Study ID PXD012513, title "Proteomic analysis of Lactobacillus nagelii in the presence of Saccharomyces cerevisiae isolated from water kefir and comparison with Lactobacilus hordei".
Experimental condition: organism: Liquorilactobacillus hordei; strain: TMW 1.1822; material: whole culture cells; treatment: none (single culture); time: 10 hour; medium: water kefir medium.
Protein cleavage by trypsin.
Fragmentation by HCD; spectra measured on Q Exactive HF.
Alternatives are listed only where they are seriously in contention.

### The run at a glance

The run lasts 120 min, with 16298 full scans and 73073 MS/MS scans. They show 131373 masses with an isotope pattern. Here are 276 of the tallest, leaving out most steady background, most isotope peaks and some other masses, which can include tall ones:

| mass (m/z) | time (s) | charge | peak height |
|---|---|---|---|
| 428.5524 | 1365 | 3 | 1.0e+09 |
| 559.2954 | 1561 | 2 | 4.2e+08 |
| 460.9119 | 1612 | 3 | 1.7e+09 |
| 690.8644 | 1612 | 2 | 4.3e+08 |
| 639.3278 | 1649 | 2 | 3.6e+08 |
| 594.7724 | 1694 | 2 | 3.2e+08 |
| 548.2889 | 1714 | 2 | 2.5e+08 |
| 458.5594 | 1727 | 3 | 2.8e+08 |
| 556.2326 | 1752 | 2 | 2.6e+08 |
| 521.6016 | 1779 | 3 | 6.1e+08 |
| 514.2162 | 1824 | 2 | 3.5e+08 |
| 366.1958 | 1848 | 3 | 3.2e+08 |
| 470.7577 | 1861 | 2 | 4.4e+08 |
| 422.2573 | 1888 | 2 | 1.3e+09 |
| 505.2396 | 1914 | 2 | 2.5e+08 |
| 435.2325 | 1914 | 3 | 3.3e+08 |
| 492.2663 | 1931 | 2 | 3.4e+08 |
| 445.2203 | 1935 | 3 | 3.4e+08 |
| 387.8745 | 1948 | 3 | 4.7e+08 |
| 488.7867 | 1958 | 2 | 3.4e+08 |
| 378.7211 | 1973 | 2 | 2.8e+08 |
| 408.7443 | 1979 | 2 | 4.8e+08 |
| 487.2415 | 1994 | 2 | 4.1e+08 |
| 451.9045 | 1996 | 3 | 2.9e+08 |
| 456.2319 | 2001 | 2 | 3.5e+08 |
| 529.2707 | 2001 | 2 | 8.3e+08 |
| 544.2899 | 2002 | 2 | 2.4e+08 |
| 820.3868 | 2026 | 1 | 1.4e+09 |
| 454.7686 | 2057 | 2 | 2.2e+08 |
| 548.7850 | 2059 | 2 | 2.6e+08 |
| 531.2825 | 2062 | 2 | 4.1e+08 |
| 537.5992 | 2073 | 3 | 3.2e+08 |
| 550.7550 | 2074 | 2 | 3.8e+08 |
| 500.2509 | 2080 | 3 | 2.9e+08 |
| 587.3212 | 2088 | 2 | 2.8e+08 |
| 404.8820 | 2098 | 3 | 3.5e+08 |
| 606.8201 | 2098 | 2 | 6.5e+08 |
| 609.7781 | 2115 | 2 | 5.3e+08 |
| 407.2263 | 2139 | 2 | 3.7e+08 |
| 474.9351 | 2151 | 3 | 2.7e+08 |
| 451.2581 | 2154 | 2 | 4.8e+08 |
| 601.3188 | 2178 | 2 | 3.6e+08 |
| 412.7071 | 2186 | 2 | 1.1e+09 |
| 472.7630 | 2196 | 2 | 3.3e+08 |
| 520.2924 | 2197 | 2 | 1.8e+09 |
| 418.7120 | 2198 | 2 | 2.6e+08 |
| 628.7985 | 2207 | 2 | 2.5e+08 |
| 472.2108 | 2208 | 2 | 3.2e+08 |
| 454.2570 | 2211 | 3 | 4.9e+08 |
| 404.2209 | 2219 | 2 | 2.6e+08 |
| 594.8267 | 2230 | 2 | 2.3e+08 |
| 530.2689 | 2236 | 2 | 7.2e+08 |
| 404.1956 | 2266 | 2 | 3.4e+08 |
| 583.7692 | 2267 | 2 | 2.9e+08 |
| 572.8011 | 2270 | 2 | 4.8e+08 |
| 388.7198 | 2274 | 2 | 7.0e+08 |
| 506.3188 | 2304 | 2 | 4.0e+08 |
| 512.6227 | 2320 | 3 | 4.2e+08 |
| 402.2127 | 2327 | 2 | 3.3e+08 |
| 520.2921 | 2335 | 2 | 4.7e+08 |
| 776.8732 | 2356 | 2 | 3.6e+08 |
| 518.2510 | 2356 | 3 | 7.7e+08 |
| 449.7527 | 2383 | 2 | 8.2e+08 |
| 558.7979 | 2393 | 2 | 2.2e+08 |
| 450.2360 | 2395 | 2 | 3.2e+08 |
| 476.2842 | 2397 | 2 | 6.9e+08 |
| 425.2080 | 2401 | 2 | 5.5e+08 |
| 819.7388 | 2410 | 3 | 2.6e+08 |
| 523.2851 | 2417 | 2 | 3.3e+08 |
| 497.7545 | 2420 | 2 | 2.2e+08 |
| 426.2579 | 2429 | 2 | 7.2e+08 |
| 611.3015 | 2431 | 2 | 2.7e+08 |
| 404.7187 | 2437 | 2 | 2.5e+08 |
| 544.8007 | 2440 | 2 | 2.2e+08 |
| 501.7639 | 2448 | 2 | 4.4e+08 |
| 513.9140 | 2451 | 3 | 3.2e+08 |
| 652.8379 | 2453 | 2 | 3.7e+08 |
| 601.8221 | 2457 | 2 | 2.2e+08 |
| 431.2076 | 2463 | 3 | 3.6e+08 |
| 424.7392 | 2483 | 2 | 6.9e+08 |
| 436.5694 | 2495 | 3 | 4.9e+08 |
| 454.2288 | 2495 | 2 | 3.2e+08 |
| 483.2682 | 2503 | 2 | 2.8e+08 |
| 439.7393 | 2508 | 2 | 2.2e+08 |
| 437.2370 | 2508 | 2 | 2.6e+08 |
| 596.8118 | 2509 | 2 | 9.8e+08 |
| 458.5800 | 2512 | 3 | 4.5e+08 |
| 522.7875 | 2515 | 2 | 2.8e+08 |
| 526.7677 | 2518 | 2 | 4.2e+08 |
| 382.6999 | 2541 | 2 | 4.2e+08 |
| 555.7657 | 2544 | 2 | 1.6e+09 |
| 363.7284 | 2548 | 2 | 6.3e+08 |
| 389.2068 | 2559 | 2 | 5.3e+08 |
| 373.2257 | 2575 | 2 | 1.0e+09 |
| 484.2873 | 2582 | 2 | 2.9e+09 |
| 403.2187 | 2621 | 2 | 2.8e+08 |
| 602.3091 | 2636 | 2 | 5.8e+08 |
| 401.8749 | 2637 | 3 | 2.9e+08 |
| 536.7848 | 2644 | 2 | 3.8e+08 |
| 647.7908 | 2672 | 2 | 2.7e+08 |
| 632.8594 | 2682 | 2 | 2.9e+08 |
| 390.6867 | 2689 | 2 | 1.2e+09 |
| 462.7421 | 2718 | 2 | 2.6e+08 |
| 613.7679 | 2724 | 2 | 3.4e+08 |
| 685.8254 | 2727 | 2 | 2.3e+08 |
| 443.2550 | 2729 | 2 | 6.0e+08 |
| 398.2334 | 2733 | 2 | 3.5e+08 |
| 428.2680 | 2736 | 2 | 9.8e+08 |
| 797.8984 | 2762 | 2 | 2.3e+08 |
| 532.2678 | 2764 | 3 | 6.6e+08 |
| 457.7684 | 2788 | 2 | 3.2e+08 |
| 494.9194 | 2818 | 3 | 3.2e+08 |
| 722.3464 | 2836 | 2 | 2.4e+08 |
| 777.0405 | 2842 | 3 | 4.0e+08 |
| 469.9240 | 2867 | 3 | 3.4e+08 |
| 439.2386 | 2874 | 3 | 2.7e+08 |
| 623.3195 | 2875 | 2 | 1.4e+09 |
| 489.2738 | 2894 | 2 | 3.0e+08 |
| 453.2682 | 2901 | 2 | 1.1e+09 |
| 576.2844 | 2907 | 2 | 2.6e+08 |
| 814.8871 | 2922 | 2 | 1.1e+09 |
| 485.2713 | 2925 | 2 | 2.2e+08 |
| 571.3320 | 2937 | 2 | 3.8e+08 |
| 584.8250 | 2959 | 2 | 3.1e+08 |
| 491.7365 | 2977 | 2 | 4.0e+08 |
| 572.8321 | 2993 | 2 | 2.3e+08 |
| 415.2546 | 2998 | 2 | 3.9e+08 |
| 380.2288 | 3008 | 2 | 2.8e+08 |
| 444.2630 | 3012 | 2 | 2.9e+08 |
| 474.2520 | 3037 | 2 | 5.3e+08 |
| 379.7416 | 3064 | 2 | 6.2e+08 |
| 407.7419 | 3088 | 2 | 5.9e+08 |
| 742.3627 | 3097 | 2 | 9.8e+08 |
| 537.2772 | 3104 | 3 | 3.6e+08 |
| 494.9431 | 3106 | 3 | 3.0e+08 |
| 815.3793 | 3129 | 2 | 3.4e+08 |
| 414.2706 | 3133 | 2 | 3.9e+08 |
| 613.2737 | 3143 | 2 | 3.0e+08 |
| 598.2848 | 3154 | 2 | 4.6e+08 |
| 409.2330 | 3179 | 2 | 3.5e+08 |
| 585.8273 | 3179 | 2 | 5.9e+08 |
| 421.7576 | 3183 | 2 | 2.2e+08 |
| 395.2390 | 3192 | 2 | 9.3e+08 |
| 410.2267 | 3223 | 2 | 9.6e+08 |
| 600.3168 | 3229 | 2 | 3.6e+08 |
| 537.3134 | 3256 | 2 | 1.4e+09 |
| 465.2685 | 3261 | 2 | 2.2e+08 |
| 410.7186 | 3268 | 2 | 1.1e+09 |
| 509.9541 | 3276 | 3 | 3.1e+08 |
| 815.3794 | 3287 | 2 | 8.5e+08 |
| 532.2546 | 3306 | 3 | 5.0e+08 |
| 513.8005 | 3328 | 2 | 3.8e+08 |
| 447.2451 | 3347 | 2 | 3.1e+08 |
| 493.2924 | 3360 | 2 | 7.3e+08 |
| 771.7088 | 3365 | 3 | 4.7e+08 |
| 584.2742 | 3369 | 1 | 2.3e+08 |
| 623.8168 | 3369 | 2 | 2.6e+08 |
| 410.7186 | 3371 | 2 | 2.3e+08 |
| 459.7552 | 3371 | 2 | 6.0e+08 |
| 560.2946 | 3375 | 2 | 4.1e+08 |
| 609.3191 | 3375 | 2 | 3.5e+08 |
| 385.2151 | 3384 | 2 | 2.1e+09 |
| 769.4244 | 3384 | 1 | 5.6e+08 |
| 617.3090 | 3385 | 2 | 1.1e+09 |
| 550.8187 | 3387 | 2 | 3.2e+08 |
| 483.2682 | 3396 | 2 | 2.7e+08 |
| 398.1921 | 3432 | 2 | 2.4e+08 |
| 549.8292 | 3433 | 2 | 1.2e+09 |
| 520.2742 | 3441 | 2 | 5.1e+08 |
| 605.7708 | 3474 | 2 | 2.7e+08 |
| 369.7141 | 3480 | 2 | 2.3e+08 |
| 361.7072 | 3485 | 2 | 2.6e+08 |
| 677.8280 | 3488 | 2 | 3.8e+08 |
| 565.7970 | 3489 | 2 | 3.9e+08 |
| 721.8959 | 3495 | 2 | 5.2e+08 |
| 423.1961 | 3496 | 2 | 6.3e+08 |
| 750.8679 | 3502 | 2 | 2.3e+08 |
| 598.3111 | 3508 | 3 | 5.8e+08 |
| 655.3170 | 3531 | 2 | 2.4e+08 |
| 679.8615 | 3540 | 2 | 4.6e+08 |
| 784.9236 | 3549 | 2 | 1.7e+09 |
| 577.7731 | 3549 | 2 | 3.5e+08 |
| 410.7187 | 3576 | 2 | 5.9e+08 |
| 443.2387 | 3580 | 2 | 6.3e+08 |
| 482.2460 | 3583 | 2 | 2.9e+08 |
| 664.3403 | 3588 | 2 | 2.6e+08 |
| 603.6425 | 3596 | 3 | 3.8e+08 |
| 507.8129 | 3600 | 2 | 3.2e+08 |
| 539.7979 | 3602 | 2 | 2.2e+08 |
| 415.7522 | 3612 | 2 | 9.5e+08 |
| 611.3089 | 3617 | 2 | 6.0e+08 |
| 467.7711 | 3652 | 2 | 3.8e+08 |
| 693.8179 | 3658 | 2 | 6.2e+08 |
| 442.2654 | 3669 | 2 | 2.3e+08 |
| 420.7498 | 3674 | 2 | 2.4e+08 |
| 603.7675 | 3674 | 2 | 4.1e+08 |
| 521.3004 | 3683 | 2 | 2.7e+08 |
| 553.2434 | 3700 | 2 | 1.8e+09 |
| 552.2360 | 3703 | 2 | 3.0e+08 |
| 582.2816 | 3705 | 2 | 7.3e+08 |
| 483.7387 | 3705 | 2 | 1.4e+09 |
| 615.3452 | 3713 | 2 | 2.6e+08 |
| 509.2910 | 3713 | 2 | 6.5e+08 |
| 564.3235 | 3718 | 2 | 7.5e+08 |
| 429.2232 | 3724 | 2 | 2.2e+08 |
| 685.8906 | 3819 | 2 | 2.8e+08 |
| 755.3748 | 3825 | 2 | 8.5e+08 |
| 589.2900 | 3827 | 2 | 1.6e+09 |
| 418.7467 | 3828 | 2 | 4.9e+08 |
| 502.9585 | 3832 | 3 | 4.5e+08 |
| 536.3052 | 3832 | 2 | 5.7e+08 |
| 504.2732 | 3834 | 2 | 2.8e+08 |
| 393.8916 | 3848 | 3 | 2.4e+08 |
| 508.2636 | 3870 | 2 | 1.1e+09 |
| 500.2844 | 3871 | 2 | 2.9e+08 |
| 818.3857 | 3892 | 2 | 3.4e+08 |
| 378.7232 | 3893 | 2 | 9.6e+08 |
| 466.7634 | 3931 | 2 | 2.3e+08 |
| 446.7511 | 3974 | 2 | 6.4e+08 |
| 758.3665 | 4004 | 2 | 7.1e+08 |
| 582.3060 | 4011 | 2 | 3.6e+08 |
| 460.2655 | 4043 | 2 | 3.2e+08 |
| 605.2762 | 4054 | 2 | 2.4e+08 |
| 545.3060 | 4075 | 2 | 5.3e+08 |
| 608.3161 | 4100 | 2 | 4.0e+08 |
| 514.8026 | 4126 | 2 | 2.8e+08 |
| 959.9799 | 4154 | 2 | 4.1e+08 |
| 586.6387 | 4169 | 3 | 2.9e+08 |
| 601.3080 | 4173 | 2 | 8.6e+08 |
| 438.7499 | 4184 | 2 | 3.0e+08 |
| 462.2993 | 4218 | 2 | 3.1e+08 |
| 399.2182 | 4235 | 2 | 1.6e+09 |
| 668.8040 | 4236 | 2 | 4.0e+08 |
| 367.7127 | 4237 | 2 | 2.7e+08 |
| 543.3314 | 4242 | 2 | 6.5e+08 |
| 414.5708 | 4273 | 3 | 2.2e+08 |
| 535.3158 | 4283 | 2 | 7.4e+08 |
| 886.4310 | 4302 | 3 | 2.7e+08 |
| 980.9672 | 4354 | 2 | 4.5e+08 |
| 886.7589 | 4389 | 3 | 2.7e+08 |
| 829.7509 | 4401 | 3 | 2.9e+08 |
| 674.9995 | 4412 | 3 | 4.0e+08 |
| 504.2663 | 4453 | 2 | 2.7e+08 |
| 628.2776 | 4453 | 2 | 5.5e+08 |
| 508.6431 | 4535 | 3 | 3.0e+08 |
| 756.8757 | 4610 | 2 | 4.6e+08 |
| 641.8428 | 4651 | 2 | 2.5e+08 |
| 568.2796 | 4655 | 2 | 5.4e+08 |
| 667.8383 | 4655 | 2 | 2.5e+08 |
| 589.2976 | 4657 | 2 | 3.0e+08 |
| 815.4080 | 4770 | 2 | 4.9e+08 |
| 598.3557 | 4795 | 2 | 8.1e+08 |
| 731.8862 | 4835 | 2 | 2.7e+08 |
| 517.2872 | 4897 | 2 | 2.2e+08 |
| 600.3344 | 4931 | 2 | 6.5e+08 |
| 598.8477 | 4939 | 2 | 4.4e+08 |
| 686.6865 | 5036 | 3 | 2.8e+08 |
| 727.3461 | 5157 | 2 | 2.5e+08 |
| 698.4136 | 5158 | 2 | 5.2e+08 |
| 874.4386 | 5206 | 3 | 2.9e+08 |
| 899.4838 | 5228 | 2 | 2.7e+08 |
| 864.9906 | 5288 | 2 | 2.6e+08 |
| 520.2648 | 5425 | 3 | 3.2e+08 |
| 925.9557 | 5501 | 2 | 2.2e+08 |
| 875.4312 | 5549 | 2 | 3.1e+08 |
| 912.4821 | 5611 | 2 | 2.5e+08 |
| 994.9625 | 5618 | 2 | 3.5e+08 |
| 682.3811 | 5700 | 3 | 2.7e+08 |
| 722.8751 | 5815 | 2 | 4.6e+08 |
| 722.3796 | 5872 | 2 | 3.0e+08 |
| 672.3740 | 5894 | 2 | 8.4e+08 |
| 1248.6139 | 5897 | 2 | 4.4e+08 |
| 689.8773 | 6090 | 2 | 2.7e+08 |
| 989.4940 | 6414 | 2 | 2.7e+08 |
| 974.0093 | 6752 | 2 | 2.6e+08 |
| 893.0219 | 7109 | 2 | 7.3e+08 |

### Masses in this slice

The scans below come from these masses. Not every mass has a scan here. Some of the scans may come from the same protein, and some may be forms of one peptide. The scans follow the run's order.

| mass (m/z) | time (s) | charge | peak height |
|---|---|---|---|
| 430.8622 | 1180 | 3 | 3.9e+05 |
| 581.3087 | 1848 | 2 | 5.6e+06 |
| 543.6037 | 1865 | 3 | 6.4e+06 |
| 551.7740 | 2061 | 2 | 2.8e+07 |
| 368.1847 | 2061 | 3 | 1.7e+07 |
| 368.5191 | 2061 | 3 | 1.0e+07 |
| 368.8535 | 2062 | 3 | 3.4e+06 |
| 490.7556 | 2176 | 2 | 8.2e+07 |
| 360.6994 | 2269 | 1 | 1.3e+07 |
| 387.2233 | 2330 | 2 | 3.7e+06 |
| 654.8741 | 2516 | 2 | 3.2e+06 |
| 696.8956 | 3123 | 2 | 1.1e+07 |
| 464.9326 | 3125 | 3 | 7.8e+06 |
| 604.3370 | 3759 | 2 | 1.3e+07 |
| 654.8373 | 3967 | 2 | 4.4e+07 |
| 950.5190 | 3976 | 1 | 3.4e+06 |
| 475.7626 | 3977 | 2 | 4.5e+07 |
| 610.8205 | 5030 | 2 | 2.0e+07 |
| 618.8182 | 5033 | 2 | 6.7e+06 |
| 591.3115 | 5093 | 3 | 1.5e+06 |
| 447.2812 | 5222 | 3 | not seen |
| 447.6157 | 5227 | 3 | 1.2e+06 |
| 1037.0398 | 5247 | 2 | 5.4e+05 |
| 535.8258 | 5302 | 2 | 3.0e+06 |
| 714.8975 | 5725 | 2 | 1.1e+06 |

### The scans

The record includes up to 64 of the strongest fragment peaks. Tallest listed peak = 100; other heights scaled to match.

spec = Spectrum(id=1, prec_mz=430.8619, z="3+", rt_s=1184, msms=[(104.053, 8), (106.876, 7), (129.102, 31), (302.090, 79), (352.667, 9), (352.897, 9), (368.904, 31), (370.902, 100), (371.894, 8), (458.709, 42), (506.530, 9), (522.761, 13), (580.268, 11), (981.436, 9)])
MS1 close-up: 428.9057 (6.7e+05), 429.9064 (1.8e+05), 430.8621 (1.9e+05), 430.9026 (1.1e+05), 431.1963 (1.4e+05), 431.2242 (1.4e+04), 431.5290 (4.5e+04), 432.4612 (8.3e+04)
Suggested sequence: MDKPDEEDRR (high)
Annotation:
104.053,Imm-M
352.667,y5^2+
458.709,y7^2+
522.761,y8^2+
580.268,y9^2+

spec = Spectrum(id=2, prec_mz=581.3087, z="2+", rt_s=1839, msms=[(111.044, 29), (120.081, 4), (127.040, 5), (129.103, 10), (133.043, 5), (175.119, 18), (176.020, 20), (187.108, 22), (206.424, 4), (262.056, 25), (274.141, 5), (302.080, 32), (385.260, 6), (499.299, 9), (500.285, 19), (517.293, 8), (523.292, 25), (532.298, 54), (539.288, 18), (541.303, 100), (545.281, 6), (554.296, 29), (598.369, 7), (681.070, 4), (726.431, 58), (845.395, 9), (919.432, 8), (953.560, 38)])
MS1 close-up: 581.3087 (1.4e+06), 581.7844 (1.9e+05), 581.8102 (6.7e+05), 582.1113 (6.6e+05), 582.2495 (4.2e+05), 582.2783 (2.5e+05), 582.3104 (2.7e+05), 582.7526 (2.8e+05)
Suggested sequence: no reliable match

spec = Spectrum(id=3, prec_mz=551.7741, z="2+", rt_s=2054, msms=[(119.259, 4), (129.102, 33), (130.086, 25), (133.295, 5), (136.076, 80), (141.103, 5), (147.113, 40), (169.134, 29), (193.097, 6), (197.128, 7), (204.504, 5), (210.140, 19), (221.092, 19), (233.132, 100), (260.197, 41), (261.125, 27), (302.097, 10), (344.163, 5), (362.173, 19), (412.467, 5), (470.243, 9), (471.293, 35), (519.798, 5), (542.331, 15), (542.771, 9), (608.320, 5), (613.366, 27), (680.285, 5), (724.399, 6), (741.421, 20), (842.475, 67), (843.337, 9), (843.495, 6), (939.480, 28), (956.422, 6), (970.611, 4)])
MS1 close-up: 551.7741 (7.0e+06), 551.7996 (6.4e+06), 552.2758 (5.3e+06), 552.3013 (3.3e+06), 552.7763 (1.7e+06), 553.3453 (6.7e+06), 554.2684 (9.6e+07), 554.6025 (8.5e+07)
Suggested sequence: YGSDKYEIK (high)
Annotation:
129.102,y1-H2O
130.086,y1-NH3
136.076,Imm-Y
147.113,y1
193.097,a2
221.092,b2
260.197,y2
470.243,y8^2+
542.771,precursor-H2O^2+
939.480,y8
Another precursor seems to contribute: M(ox)ITQAAPAGVK, charge 2, m/z 551.80; its peaks: b2 261.125, b3 362.173, y5 471.293, y6 542.331, y7 613.366, y8 741.421, y9 842.475

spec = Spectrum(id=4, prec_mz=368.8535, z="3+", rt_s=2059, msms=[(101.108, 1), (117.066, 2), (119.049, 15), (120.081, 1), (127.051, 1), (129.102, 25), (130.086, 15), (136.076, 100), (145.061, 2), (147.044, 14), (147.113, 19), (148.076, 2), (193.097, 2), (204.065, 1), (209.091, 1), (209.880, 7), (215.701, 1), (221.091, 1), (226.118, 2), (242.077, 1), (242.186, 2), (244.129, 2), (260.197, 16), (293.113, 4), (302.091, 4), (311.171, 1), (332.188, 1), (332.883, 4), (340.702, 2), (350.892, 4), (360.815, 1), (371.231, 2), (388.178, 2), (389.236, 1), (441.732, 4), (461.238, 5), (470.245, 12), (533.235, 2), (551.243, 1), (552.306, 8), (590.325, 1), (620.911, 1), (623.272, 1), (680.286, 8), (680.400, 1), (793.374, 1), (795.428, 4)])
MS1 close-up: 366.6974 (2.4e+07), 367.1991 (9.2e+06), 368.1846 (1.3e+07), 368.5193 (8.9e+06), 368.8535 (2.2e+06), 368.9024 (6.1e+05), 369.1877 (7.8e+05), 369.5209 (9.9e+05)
Suggested sequence: YGSDKYEIK via the M+2 peak (very high)
Annotation:
101.108,Imm-K
117.066,internal GS-CO
127.051,internal GS-H2O
129.102,y1-H2O
130.086,y1-NH3
136.076,Imm-Y
145.061,internal GS
147.113,y1
193.097,a2
221.091,b2
242.186,y2-H2O
244.129,internal DK
260.197,y2
293.113,internal YE
332.188,y5-NH3^2+
340.702,y5^2+
371.231,y3-H2O
389.236,y3
441.732,y7^2+
461.238,y8-H2O^2+
470.245,y8^2+
533.235,b5-H2O
551.243,b5
552.306,y4
680.400,y5
795.428,y6

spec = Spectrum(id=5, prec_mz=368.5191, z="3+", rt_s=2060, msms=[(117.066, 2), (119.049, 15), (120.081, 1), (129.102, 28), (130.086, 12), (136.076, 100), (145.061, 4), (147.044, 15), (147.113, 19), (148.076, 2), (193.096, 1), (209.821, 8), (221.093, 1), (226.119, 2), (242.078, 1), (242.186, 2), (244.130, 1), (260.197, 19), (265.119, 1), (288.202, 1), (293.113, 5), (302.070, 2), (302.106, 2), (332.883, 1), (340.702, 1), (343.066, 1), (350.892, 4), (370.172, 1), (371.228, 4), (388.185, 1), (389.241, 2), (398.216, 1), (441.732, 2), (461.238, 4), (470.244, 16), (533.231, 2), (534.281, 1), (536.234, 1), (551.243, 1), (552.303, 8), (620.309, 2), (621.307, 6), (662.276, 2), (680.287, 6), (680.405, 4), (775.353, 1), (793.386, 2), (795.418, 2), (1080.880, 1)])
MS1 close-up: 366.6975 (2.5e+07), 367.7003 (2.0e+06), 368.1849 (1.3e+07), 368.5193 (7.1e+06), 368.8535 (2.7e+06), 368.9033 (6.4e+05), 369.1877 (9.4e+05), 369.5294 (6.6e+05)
Suggested sequence: YGSDKYEIK via the M+1 peak (very high)
Annotation:
117.066,internal GS-CO
129.102,y1-H2O
130.086,y1-NH3
136.076,Imm-Y
145.061,internal GS
147.113,y1
193.096,a2
221.093,b2
242.186,y2-H2O
244.130,internal DK
260.197,y2
265.119,internal YE-CO
293.113,internal YE
340.702,y5^2+
371.228,y3-H2O
388.185,internal GSDK
389.241,y3
398.216,y6^2+
441.732,y7^2+
461.238,y8-H2O^2+
470.244,y8^2+
533.231,b5-H2O
536.234,internal DKYE
551.243,b5
552.303,y4
680.405,y5
795.418,y6

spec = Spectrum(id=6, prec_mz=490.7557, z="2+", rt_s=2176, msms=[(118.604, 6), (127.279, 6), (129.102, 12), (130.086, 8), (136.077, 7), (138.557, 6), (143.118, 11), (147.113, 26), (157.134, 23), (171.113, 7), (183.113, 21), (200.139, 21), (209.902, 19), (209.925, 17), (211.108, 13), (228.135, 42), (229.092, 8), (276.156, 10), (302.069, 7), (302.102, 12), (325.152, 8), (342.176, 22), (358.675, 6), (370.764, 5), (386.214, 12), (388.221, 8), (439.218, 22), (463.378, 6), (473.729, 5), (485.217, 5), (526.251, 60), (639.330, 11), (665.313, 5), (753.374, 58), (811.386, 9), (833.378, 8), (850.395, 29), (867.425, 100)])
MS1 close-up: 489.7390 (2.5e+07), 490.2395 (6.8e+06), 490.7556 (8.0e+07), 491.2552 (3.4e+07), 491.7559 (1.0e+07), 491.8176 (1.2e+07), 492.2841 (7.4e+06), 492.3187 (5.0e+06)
Suggested sequence: INNLSYEK (very high)
Annotation:
129.102,y1-H2O
130.086,y1-NH3
136.077,Imm-Y
147.113,y1
200.139,a2
211.108,b2-NH3
228.135,b2
229.092,internal NN
276.156,y2
325.152,b3-NH3
342.176,b3
439.218,y3
526.251,y4
639.330,y5
753.374,y6
850.395,y7-NH3
867.425,y7

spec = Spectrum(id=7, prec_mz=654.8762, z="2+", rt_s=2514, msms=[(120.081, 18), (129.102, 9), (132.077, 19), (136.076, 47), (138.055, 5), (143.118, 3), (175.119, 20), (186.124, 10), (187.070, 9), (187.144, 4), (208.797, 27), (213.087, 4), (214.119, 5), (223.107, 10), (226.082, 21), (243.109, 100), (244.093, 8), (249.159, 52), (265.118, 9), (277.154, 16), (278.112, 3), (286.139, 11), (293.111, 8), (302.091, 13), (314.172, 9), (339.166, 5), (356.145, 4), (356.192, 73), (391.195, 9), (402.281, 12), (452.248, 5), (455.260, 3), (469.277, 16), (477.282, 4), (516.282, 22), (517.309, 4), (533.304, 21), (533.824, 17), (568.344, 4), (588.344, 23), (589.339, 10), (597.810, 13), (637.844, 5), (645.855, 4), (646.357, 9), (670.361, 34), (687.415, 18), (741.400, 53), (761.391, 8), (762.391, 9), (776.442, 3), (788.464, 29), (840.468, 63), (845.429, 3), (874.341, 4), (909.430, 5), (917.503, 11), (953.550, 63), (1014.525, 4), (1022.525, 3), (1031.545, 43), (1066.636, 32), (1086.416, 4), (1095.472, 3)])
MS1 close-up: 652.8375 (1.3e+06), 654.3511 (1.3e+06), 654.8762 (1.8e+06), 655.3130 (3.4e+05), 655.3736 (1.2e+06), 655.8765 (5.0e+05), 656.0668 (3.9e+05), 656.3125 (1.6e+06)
Suggested sequence: NQIIVAHGSTLR (high)
Annotation:
175.119,y1
226.082,b2-NH3
243.109,b2
339.166,b3-NH3
356.192,b3
452.248,b4-NH3
469.277,b4
477.282,y9^2+
516.282,y5-NH3
533.304,y5
533.824,y10^2+
568.344,b5
589.339,y11-NH3^2+
646.357,precursor-NH3^2+
670.361,y6
741.400,y7
776.442,b7
840.468,y8
953.550,y9
1066.636,y10
Another precursor seems to contribute: LYNETVADKVR, charge 2, m/z 654.35; its peaks: b2 277.154, b3 391.195, y3 402.281, y4 517.309, y5 588.344, y6 687.415, y7 788.464, y8 917.503, y9 1031.545

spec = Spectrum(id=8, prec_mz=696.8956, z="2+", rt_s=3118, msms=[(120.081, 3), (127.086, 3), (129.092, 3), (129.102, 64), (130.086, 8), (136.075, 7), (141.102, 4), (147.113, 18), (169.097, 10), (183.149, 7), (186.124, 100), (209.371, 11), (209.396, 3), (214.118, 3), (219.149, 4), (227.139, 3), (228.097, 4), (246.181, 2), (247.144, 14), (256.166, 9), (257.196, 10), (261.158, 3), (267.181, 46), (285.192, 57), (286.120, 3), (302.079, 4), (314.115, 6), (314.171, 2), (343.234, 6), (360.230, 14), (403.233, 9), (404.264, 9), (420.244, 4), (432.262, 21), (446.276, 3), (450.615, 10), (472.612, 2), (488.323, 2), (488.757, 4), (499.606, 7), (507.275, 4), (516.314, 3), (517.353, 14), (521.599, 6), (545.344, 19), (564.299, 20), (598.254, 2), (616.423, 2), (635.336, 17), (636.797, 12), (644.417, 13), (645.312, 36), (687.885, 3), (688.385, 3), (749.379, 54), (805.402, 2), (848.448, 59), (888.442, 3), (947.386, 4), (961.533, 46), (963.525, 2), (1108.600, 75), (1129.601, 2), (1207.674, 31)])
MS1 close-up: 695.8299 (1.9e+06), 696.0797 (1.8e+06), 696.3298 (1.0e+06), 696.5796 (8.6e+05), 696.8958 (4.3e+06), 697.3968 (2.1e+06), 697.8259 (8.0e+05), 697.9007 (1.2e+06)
Suggested sequence: GKVFLVNAGSSSVK (very high)
Annotation:
120.081,Imm-F
129.102,y1-H2O
130.086,y1-NH3
147.113,y1
169.097,b2-NH3
186.124,b2
214.118,internal VN
219.149,internal VF-CO
246.181,y2
247.144,internal VF
257.196,a3
261.158,internal FL
267.181,b3-H2O
285.192,b3
360.230,internal VFL
404.264,a4
420.244,y4
432.262,b4
488.323,internal KVFL
507.275,y5
517.353,a5
545.344,b5
564.299,y6
616.423,a6
635.336,y7
644.417,b6
687.885,precursor-H2O^2+
688.385,precursor-NH3^2+
749.379,y8
848.448,y9
961.533,y10
1108.600,y11
1129.601,b12-H2O
1207.674,y12

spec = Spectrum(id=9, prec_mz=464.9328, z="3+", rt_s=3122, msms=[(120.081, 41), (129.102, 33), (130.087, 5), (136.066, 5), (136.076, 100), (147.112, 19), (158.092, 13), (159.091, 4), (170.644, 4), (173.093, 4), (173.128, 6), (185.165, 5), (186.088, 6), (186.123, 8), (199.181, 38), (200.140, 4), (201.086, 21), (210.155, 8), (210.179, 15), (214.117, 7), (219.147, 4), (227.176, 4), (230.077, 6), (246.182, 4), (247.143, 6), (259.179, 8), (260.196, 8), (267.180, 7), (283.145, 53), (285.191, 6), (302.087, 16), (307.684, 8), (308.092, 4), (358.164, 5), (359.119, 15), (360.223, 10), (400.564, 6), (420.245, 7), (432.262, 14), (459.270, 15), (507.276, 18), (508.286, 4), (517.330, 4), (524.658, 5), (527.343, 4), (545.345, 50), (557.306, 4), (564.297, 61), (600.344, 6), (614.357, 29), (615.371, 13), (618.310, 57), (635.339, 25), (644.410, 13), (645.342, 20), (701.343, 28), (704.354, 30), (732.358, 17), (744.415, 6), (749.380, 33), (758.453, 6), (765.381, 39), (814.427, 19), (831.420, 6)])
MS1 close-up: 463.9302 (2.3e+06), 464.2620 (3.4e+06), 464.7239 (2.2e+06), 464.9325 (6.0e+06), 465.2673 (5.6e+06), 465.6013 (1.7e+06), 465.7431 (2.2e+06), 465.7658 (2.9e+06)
The same neutral mass as scan 8, in a different charge state and at about the same time. The peaks in common include scan 8's b6, y1, y2, y4, y5, y6, y7 and y8.
Suggested sequence: GKVFLVNAGSSSVK (very high)
Annotation:
120.081,Imm-F
129.102,y1-H2O
130.087,y1-NH3
147.112,y1
186.123,b2
246.182,y2
267.180,b3-H2O
285.191,b3
420.245,y4
432.262,b4
507.276,y5
545.345,b5
564.297,y6
618.310,y7-NH3
635.339,y7
644.410,b6
732.358,y8-NH3
749.380,y8
758.453,b7
831.420,y9-NH3

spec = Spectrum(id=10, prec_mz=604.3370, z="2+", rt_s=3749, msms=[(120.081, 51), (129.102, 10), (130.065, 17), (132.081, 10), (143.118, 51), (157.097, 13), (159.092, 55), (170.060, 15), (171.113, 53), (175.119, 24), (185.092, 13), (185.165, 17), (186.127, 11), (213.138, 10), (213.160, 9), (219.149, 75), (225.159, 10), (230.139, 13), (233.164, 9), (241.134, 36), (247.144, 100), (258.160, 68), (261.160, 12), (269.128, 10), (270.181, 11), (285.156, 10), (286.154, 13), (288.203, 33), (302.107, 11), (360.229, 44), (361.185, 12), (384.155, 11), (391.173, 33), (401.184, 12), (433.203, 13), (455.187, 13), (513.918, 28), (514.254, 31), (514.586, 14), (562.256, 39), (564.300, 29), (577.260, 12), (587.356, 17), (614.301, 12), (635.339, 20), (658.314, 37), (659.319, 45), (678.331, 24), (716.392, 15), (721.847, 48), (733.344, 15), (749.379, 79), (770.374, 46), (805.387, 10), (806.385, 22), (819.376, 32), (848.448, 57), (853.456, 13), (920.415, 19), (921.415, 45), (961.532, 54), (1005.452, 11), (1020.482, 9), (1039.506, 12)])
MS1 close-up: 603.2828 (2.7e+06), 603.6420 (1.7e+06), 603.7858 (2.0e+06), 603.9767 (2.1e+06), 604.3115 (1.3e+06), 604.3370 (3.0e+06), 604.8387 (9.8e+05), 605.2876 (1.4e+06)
Compared with scan 9, this peptide measures about 185.12 Da lighter. The peaks in common include scan 9's y6, y7 and y8. Shifted by that mass: scan 9's b4 to 247.144 (b2 here), b5 to 360.229 (b3 here).
Suggested sequence: VFLVNAGSSSVK (high)
Annotation:
120.081,Imm-F
129.102,y1-H2O
219.149,a2
247.144,b2
285.156,internal VNA
360.229,b3
564.300,y6
635.339,y7
749.379,y8
848.448,y9
961.532,y10
Another precursor seems to contribute: GIVPSGASTGEHEAVELR, charge 3, m/z 603.64; its peaks: b2 171.113, y1 175.119, b3 270.181, y2 288.203, y5 587.356, y6 716.392, y7 853.456

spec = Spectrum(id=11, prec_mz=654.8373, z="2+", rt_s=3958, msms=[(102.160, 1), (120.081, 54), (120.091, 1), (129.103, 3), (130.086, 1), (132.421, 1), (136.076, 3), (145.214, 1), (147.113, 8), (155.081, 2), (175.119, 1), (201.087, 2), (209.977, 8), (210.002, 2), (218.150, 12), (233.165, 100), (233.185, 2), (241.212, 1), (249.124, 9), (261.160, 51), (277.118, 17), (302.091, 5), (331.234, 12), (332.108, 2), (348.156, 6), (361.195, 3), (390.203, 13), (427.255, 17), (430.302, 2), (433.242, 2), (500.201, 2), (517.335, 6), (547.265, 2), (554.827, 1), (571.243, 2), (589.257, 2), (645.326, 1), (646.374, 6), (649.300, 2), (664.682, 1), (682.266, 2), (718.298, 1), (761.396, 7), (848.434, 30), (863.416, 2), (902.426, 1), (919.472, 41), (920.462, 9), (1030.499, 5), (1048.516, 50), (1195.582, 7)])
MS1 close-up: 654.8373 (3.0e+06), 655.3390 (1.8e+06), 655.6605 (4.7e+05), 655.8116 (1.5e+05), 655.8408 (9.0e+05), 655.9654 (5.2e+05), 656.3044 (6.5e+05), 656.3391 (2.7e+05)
Suggested sequence: LFEASDESVIAK (very high)
Annotation:
120.081,Imm-F
129.103,y1-H2O
130.086,y1-NH3
147.113,y1
201.087,internal EA
218.150,y2
233.165,a2
249.124,internal FE-CO
261.160,b2
277.118,internal FE
331.234,y3
332.108,internal SDE
348.156,internal FEA
390.203,b3
430.302,y4
517.335,y5
646.374,y6
761.396,y7
848.434,y8
919.472,y9
1030.499,y10-H2O
1048.516,y10
1195.582,y11

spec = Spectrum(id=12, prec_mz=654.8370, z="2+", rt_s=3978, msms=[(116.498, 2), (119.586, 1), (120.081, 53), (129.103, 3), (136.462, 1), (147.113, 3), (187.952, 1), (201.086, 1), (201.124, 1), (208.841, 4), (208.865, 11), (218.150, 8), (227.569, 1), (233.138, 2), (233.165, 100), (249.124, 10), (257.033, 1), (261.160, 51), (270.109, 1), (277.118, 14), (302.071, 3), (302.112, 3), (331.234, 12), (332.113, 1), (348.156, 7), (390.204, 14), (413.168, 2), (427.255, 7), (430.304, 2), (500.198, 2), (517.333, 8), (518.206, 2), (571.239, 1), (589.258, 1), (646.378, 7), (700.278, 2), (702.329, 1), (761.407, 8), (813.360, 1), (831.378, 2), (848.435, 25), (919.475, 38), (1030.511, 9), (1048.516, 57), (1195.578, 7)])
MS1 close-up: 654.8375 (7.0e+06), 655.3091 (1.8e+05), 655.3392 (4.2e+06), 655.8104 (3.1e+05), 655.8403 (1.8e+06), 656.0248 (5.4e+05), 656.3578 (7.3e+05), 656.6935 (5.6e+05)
Same precursor as scan 11 and at about the same time. The peaks in common include scan 11's y4, y5, y6, y7, y8, y9, y10 and y11.
Suggested sequence: LFEASDESVIAK (very high)
Annotation:
120.081,Imm-F
129.103,y1-H2O
147.113,y1
201.086,internal EA
201.124,y2-NH3
218.150,y2
233.165,a2
249.124,internal FE-CO
261.160,b2
277.118,internal FE
331.234,y3
348.156,internal FEA
390.204,b3
430.304,y4
517.333,y5
646.378,y6
761.407,y7
848.435,y8
919.475,y9
1030.511,y10-H2O
1048.516,y10
1195.578,y11

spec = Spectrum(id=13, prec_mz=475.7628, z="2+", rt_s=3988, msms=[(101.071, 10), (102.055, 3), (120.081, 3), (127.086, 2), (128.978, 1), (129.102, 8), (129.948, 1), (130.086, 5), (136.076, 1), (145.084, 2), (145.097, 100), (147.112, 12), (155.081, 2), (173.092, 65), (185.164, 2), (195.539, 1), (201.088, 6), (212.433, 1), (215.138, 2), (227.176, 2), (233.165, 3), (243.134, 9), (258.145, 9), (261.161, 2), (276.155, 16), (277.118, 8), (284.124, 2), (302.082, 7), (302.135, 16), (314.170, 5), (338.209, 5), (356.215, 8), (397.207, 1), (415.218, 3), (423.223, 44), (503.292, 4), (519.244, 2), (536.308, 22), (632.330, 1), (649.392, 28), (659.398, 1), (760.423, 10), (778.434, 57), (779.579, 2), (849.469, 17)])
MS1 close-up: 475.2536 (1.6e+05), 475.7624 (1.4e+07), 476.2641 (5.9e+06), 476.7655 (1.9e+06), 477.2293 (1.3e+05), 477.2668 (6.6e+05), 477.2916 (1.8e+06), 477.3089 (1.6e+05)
Suggested sequence: TAELIFEK (very high)
Annotation:
102.055,Imm-E
120.081,Imm-F
129.102,y1-H2O
130.086,y1-NH3
145.097,a2
147.112,y1
155.081,b2-H2O
173.092,b2
201.088,internal AE
215.138,internal EL-CO
227.176,internal LI
233.165,internal IF-CO
243.134,internal EL
258.145,y2-H2O
261.161,internal IF
276.155,y2
277.118,internal FE
284.124,b3-H2O
302.135,b3
314.170,internal AEL
338.209,internal ELI-H2O
356.215,internal ELI
397.207,b4-H2O
415.218,b4
423.223,y3
536.308,y4
649.392,y5
760.423,y6-H2O
778.434,y6
849.469,y7

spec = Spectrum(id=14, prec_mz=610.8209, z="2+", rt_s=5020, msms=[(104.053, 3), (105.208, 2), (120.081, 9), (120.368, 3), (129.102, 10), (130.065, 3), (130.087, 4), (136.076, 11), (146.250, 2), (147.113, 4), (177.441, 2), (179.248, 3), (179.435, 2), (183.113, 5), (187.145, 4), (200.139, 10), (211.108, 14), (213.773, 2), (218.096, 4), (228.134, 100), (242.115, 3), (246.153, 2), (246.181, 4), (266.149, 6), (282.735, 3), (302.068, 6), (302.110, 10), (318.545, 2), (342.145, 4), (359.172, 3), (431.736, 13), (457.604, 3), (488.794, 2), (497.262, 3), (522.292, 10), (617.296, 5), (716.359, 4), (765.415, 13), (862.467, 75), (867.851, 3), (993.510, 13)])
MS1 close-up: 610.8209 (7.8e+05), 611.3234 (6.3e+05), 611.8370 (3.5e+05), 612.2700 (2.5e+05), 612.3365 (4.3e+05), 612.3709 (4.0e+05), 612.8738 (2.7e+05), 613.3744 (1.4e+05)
Suggested sequence: INMPGSVFEVK (very high)
Annotation:
104.053,Imm-M
120.081,Imm-F
129.102,y1-H2O
130.087,y1-NH3
147.113,y1
200.139,a2
211.108,b2-NH3
228.134,b2
242.115,internal PGS
246.181,y2
342.145,b3-NH3
359.172,b3
431.736,y8^2+
497.262,y9^2+
522.292,y4
617.296,internal PGSVFE
765.415,y7
862.467,y8
993.510,y9

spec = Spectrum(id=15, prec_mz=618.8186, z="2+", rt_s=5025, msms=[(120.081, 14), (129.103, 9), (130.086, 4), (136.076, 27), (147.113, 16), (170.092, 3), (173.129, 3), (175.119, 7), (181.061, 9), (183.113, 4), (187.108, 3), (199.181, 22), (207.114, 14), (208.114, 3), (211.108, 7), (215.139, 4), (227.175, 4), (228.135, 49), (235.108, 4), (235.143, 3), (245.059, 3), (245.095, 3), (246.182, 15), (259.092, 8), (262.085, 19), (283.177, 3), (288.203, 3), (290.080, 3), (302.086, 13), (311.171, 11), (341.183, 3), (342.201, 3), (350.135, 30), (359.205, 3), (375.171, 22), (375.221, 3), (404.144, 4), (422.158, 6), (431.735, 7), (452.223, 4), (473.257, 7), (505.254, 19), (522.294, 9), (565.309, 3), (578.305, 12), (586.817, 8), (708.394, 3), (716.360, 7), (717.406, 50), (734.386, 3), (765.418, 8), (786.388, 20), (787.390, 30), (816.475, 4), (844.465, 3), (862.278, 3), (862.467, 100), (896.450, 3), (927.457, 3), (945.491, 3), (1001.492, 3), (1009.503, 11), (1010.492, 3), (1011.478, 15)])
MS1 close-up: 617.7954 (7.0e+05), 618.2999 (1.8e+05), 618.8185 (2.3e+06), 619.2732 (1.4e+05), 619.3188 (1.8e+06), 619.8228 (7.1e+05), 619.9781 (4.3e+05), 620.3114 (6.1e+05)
Relative to scan 14, this peptide measures about 16.00 Da heavier. Recurring here: scan 14's b2, y1, y2, y4, y7, y8 and y8^2+. Moved by the same mass, divided by the ion's charge: scan 14's b3 to 375.171, y9 to 1009.503, y9^2+ to 505.254.
Suggested sequence: INM(ox)PGSVFEVK (very high)
Annotation:
120.081,Imm-F
129.103,y1-H2O
130.086,y1-NH3
147.113,y1
187.108,internal SV
211.108,b2-NH3
228.135,b2
245.095,internal M(ox)P
246.182,y2
262.085,internal NM(ox)
311.171,b3-CH4SO
341.183,internal PGSV
375.171,b3
375.221,y3
431.735,y8^2+
473.257,y9-CH4SO^2+
505.254,y9^2+
522.294,y4
586.817,precursor-CH4SO^2+
708.394,y6
765.418,y7
844.465,y8-H2O
862.467,y8
927.457,b9-CH4SO
1009.503,y9

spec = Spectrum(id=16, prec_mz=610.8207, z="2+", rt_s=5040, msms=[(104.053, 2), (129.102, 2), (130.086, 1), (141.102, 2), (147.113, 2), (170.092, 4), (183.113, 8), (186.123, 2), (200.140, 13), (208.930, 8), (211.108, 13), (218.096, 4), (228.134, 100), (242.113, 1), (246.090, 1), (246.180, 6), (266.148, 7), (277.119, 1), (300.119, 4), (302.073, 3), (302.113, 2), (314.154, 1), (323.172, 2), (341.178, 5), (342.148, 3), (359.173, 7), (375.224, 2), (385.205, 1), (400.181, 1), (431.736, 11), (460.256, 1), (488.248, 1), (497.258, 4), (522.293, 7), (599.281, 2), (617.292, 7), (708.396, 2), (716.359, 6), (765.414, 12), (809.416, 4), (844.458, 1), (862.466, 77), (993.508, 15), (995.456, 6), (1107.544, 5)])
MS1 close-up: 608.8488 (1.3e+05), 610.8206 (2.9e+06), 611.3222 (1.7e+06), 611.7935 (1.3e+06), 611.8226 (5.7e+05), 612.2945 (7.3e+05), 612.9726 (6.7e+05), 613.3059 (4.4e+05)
The same precursor as scan 14 and at about the same time. The peaks in common include that scan's y1, y2, y4, y7, y8, y8^2+, y9 and y9^2+.
Suggested sequence: INMPGSVFEVK (very high)
Annotation:
104.053,Imm-M
129.102,y1-H2O
130.086,y1-NH3
147.113,y1
200.140,a2
211.108,b2-NH3
218.096,internal NM-CO
228.134,b2
242.113,internal PGS
246.090,internal NM
246.180,y2
277.119,internal FE
342.148,b3-NH3
359.173,b3
375.224,y3
431.736,y8^2+
488.248,y9-H2O^2+
497.258,y9^2+
522.293,y4
617.292,internal PGSVFE
708.396,y6
765.414,y7
844.458,y8-H2O
862.466,y8
993.508,y9
1107.544,y10

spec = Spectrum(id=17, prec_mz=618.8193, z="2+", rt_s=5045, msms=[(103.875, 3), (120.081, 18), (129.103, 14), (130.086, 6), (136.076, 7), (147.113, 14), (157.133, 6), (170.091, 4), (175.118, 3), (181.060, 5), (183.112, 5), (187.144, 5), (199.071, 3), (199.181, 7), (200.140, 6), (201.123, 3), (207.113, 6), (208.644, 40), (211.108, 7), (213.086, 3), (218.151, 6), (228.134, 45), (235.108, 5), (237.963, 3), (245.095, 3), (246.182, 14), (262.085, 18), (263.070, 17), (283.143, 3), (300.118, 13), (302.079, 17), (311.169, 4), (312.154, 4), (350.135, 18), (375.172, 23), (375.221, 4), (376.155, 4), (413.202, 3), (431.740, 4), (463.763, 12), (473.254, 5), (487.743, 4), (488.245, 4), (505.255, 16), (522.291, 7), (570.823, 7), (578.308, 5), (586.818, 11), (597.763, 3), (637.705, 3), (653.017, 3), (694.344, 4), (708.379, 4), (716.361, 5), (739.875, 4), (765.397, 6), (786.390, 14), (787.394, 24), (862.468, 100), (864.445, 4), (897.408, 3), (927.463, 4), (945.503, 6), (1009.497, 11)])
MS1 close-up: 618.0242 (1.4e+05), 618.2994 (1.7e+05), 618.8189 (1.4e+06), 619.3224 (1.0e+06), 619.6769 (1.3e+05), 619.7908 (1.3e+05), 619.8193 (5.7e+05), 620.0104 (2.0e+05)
Same precursor as scan 15 and at about the same time. Recurring here: scan 15's y2, y3, y4, y6, y8, y8^2+, y9 and y9^2+.
Suggested sequence: INM(ox)PGSVFEVK (very high)
Annotation:
120.081,Imm-F
129.103,y1-H2O
130.086,y1-NH3
147.113,y1
200.140,a2
211.108,b2-NH3
228.134,b2
245.095,internal M(ox)P
246.182,y2
262.085,internal NM(ox)
311.169,b3-CH4SO
375.172,b3
375.221,y3
431.740,y8^2+
473.254,y9-CH4SO^2+
505.255,y9^2+
522.291,y4
586.818,precursor-CH4SO^2+
708.379,y6
862.468,y8
927.463,b9-CH4SO
945.503,y9-CH4SO
1009.497,y9

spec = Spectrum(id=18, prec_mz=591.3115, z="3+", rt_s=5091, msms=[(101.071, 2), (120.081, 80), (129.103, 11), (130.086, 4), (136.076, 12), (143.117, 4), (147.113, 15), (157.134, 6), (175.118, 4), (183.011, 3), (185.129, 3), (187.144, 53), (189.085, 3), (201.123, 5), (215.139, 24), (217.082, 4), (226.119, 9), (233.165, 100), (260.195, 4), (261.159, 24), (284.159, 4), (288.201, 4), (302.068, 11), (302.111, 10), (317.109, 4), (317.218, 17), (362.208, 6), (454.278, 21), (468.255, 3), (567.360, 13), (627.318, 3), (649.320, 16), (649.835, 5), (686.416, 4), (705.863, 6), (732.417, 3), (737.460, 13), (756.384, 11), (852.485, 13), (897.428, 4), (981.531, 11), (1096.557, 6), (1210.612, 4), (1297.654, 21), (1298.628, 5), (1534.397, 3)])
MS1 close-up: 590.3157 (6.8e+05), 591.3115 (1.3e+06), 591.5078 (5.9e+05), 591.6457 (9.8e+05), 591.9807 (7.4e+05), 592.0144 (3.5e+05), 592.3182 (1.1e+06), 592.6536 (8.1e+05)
Suggested sequence: FITLSNDEDGIIHGIK (very high)
Annotation:
120.081,Imm-F
129.103,y1-H2O
130.086,y1-NH3
147.113,y1
187.144,internal IT-CO
201.123,internal LS
215.139,internal IT
233.165,a2
260.195,y2
261.159,b2
317.109,internal SND
317.218,y3
362.208,b3
454.278,y4
567.360,y5
649.320,y12^2+
705.863,y13^2+
737.460,y7
756.384,y14^2+
852.485,y8
981.531,y9
1096.557,y10
1210.612,y11
1297.654,y12

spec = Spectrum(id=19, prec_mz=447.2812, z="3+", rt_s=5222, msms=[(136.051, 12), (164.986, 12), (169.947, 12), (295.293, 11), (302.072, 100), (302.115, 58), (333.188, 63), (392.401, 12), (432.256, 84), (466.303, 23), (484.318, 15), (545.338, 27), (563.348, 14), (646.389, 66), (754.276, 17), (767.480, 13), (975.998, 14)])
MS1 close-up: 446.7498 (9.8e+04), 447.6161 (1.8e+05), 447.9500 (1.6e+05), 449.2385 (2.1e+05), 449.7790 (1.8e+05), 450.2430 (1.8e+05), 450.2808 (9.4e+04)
Suggested sequence: EIKIPITLVSAR (high)
Annotation:
333.188,y3
432.256,y4
466.303,b4-H2O
484.318,b4
545.338,y5
646.389,y6

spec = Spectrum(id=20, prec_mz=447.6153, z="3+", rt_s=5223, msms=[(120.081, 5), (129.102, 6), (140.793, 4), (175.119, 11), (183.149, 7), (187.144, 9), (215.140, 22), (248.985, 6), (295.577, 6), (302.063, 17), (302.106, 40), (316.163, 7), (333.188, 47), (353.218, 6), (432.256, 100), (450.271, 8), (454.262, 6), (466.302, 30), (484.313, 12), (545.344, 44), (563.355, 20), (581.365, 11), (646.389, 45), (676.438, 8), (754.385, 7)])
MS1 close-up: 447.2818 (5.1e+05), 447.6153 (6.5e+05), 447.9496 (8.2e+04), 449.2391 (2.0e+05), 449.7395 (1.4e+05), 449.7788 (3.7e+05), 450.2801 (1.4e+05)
Suggested sequence: EIKIPITLVSAR via the M+1 peak (very high)
Annotation:
175.119,y1
215.140,a2
316.163,y3-NH3
333.188,y3
353.218,b3-H2O
432.256,y4
466.302,b4-H2O
484.313,b4
545.344,y5
563.355,b5-H2O
581.365,b5
646.389,y6
676.438,b6-H2O

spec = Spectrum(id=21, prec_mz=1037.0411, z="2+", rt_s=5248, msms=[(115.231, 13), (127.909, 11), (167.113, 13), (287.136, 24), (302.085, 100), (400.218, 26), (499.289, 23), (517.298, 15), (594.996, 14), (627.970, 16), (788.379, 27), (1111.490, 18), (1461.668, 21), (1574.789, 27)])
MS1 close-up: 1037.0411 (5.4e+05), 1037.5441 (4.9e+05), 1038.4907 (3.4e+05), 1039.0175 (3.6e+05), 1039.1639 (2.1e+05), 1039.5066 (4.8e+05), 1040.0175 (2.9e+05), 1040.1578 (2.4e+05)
Suggested sequence: TANIVLDC(cam)INQSNIQIEK (low)
Annotation:
287.136,b3
400.218,b4
499.289,b5
517.298,y4
1574.789,y13

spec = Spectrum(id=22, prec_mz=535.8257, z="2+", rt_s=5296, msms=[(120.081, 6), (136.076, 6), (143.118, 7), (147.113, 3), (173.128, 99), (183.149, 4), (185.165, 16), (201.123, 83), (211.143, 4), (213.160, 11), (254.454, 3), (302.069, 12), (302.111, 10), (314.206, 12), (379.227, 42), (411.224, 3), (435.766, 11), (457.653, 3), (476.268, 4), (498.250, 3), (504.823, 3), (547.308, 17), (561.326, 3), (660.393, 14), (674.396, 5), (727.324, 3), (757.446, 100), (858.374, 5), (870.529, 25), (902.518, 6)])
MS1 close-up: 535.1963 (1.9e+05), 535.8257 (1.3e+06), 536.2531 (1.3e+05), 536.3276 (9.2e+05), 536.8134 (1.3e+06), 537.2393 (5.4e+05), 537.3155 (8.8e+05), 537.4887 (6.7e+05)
Suggested sequence: SILPLAESLK (very high)
Annotation:
147.113,y1
173.128,a2
183.149,internal LP-CO
201.123,b2
211.143,internal LP
314.206,b3
379.227,y7^2+
411.224,internal PLAE
435.766,y8^2+
476.268,y4
547.308,y5
660.393,y6
757.446,y7
870.529,y8

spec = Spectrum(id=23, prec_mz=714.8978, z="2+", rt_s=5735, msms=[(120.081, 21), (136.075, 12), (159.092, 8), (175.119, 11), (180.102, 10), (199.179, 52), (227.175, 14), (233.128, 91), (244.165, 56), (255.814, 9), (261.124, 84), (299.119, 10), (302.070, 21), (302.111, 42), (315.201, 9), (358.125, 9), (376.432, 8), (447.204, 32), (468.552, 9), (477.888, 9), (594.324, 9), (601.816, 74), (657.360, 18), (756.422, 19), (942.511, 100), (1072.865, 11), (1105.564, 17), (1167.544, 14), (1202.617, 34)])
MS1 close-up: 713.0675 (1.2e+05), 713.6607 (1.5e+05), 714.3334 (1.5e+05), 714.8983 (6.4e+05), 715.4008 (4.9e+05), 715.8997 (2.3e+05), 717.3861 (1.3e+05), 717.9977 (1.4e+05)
Suggested sequence: IIPYWVDNIAPK (very high)
Annotation:
136.075,Imm-Y
159.092,Imm-W
199.179,a2
227.175,b2
233.128,internal PY-CO
244.165,y2
261.124,internal PY
315.201,y3
447.204,internal PYW
601.816,y10^2+
657.360,y6
756.422,y7
942.511,y8
1105.564,y9
1202.617,y10

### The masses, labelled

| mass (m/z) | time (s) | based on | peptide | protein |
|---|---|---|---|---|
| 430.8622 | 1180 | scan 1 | MDKPDEEDRR | gpmA |
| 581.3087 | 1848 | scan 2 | unassigned | - |
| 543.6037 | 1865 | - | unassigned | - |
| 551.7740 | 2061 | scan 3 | YGSDKYEIK | ackA |
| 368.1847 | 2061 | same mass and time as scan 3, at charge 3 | YGSDKYEIK | ackA |
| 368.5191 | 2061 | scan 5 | YGSDKYEIK via the M+1 peak | ackA |
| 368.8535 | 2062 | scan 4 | YGSDKYEIK via the M+2 peak | ackA |
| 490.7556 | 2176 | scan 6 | INNLSYEK | ackA |
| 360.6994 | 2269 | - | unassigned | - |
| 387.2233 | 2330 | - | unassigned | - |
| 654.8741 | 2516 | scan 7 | NQIIVAHGSTLR | gpmA |
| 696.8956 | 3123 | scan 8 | GKVFLVNAGSSSVK | ackA |
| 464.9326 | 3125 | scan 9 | GKVFLVNAGSSSVK | ackA |
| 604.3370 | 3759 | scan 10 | VFLVNAGSSSVK | ackA |
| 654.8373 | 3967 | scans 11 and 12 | LFEASDESVIAK | ackA |
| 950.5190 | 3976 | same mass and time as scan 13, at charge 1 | TAELIFEK | ackA |
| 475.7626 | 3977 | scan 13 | TAELIFEK | ackA |
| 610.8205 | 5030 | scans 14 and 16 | INMPGSVFEVK | ackA |
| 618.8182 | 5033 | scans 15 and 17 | INM(ox)PGSVFEVK | ackA |
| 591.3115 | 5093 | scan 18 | FITLSNDEDGIIHGIK | Haloacid dehalogenase (A0A3Q8CSU1) |
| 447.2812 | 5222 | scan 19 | EIKIPITLVSAR | Haloacid dehalogenase (A0A3Q8CSU1) |
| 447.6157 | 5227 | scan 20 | EIKIPITLVSAR via the M+1 peak | Haloacid dehalogenase (A0A3Q8CSU1) |
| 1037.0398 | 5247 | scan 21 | TANIVLDC(cam)INQSNIQIEK (uncertain) | gpmA, if the peptide is right |
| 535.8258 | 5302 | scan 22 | SILPLAESLK | gpmA |
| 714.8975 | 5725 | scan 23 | IIPYWVDNIAPK | gpmA |

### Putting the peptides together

- Scans 1, 7, 22 and 23: 4 peptides of 2,3-bisphosphoglycerate-dependent phosphoglycerate mutase (gpmA, A0A3Q8CSD7, Liquorilactobacillus hordei). These scans cover residues 124-133, 140-149, 155-166 and 172-183 of its 225 residues. Scan 21 may belong here too.
- Scans 3, 4, 5, 6, 8, 9, 10, 11, 12, 13, 14, 15, 16 and 17: 7 peptides of Acetate kinase (ackA, A0A3S6QMF0, Liquorilactobacillus hordei). These scans cover residues 2-15, 18-29 and 35-70 of its 393 residues.
- Scans 18, 19 and 20: 2 peptides of Haloacid dehalogenase (BSQ49_05760, A0A3Q8CSU1, Liquorilactobacillus hordei). These scans cover residues 30-41 and 247-262 of its 266 residues.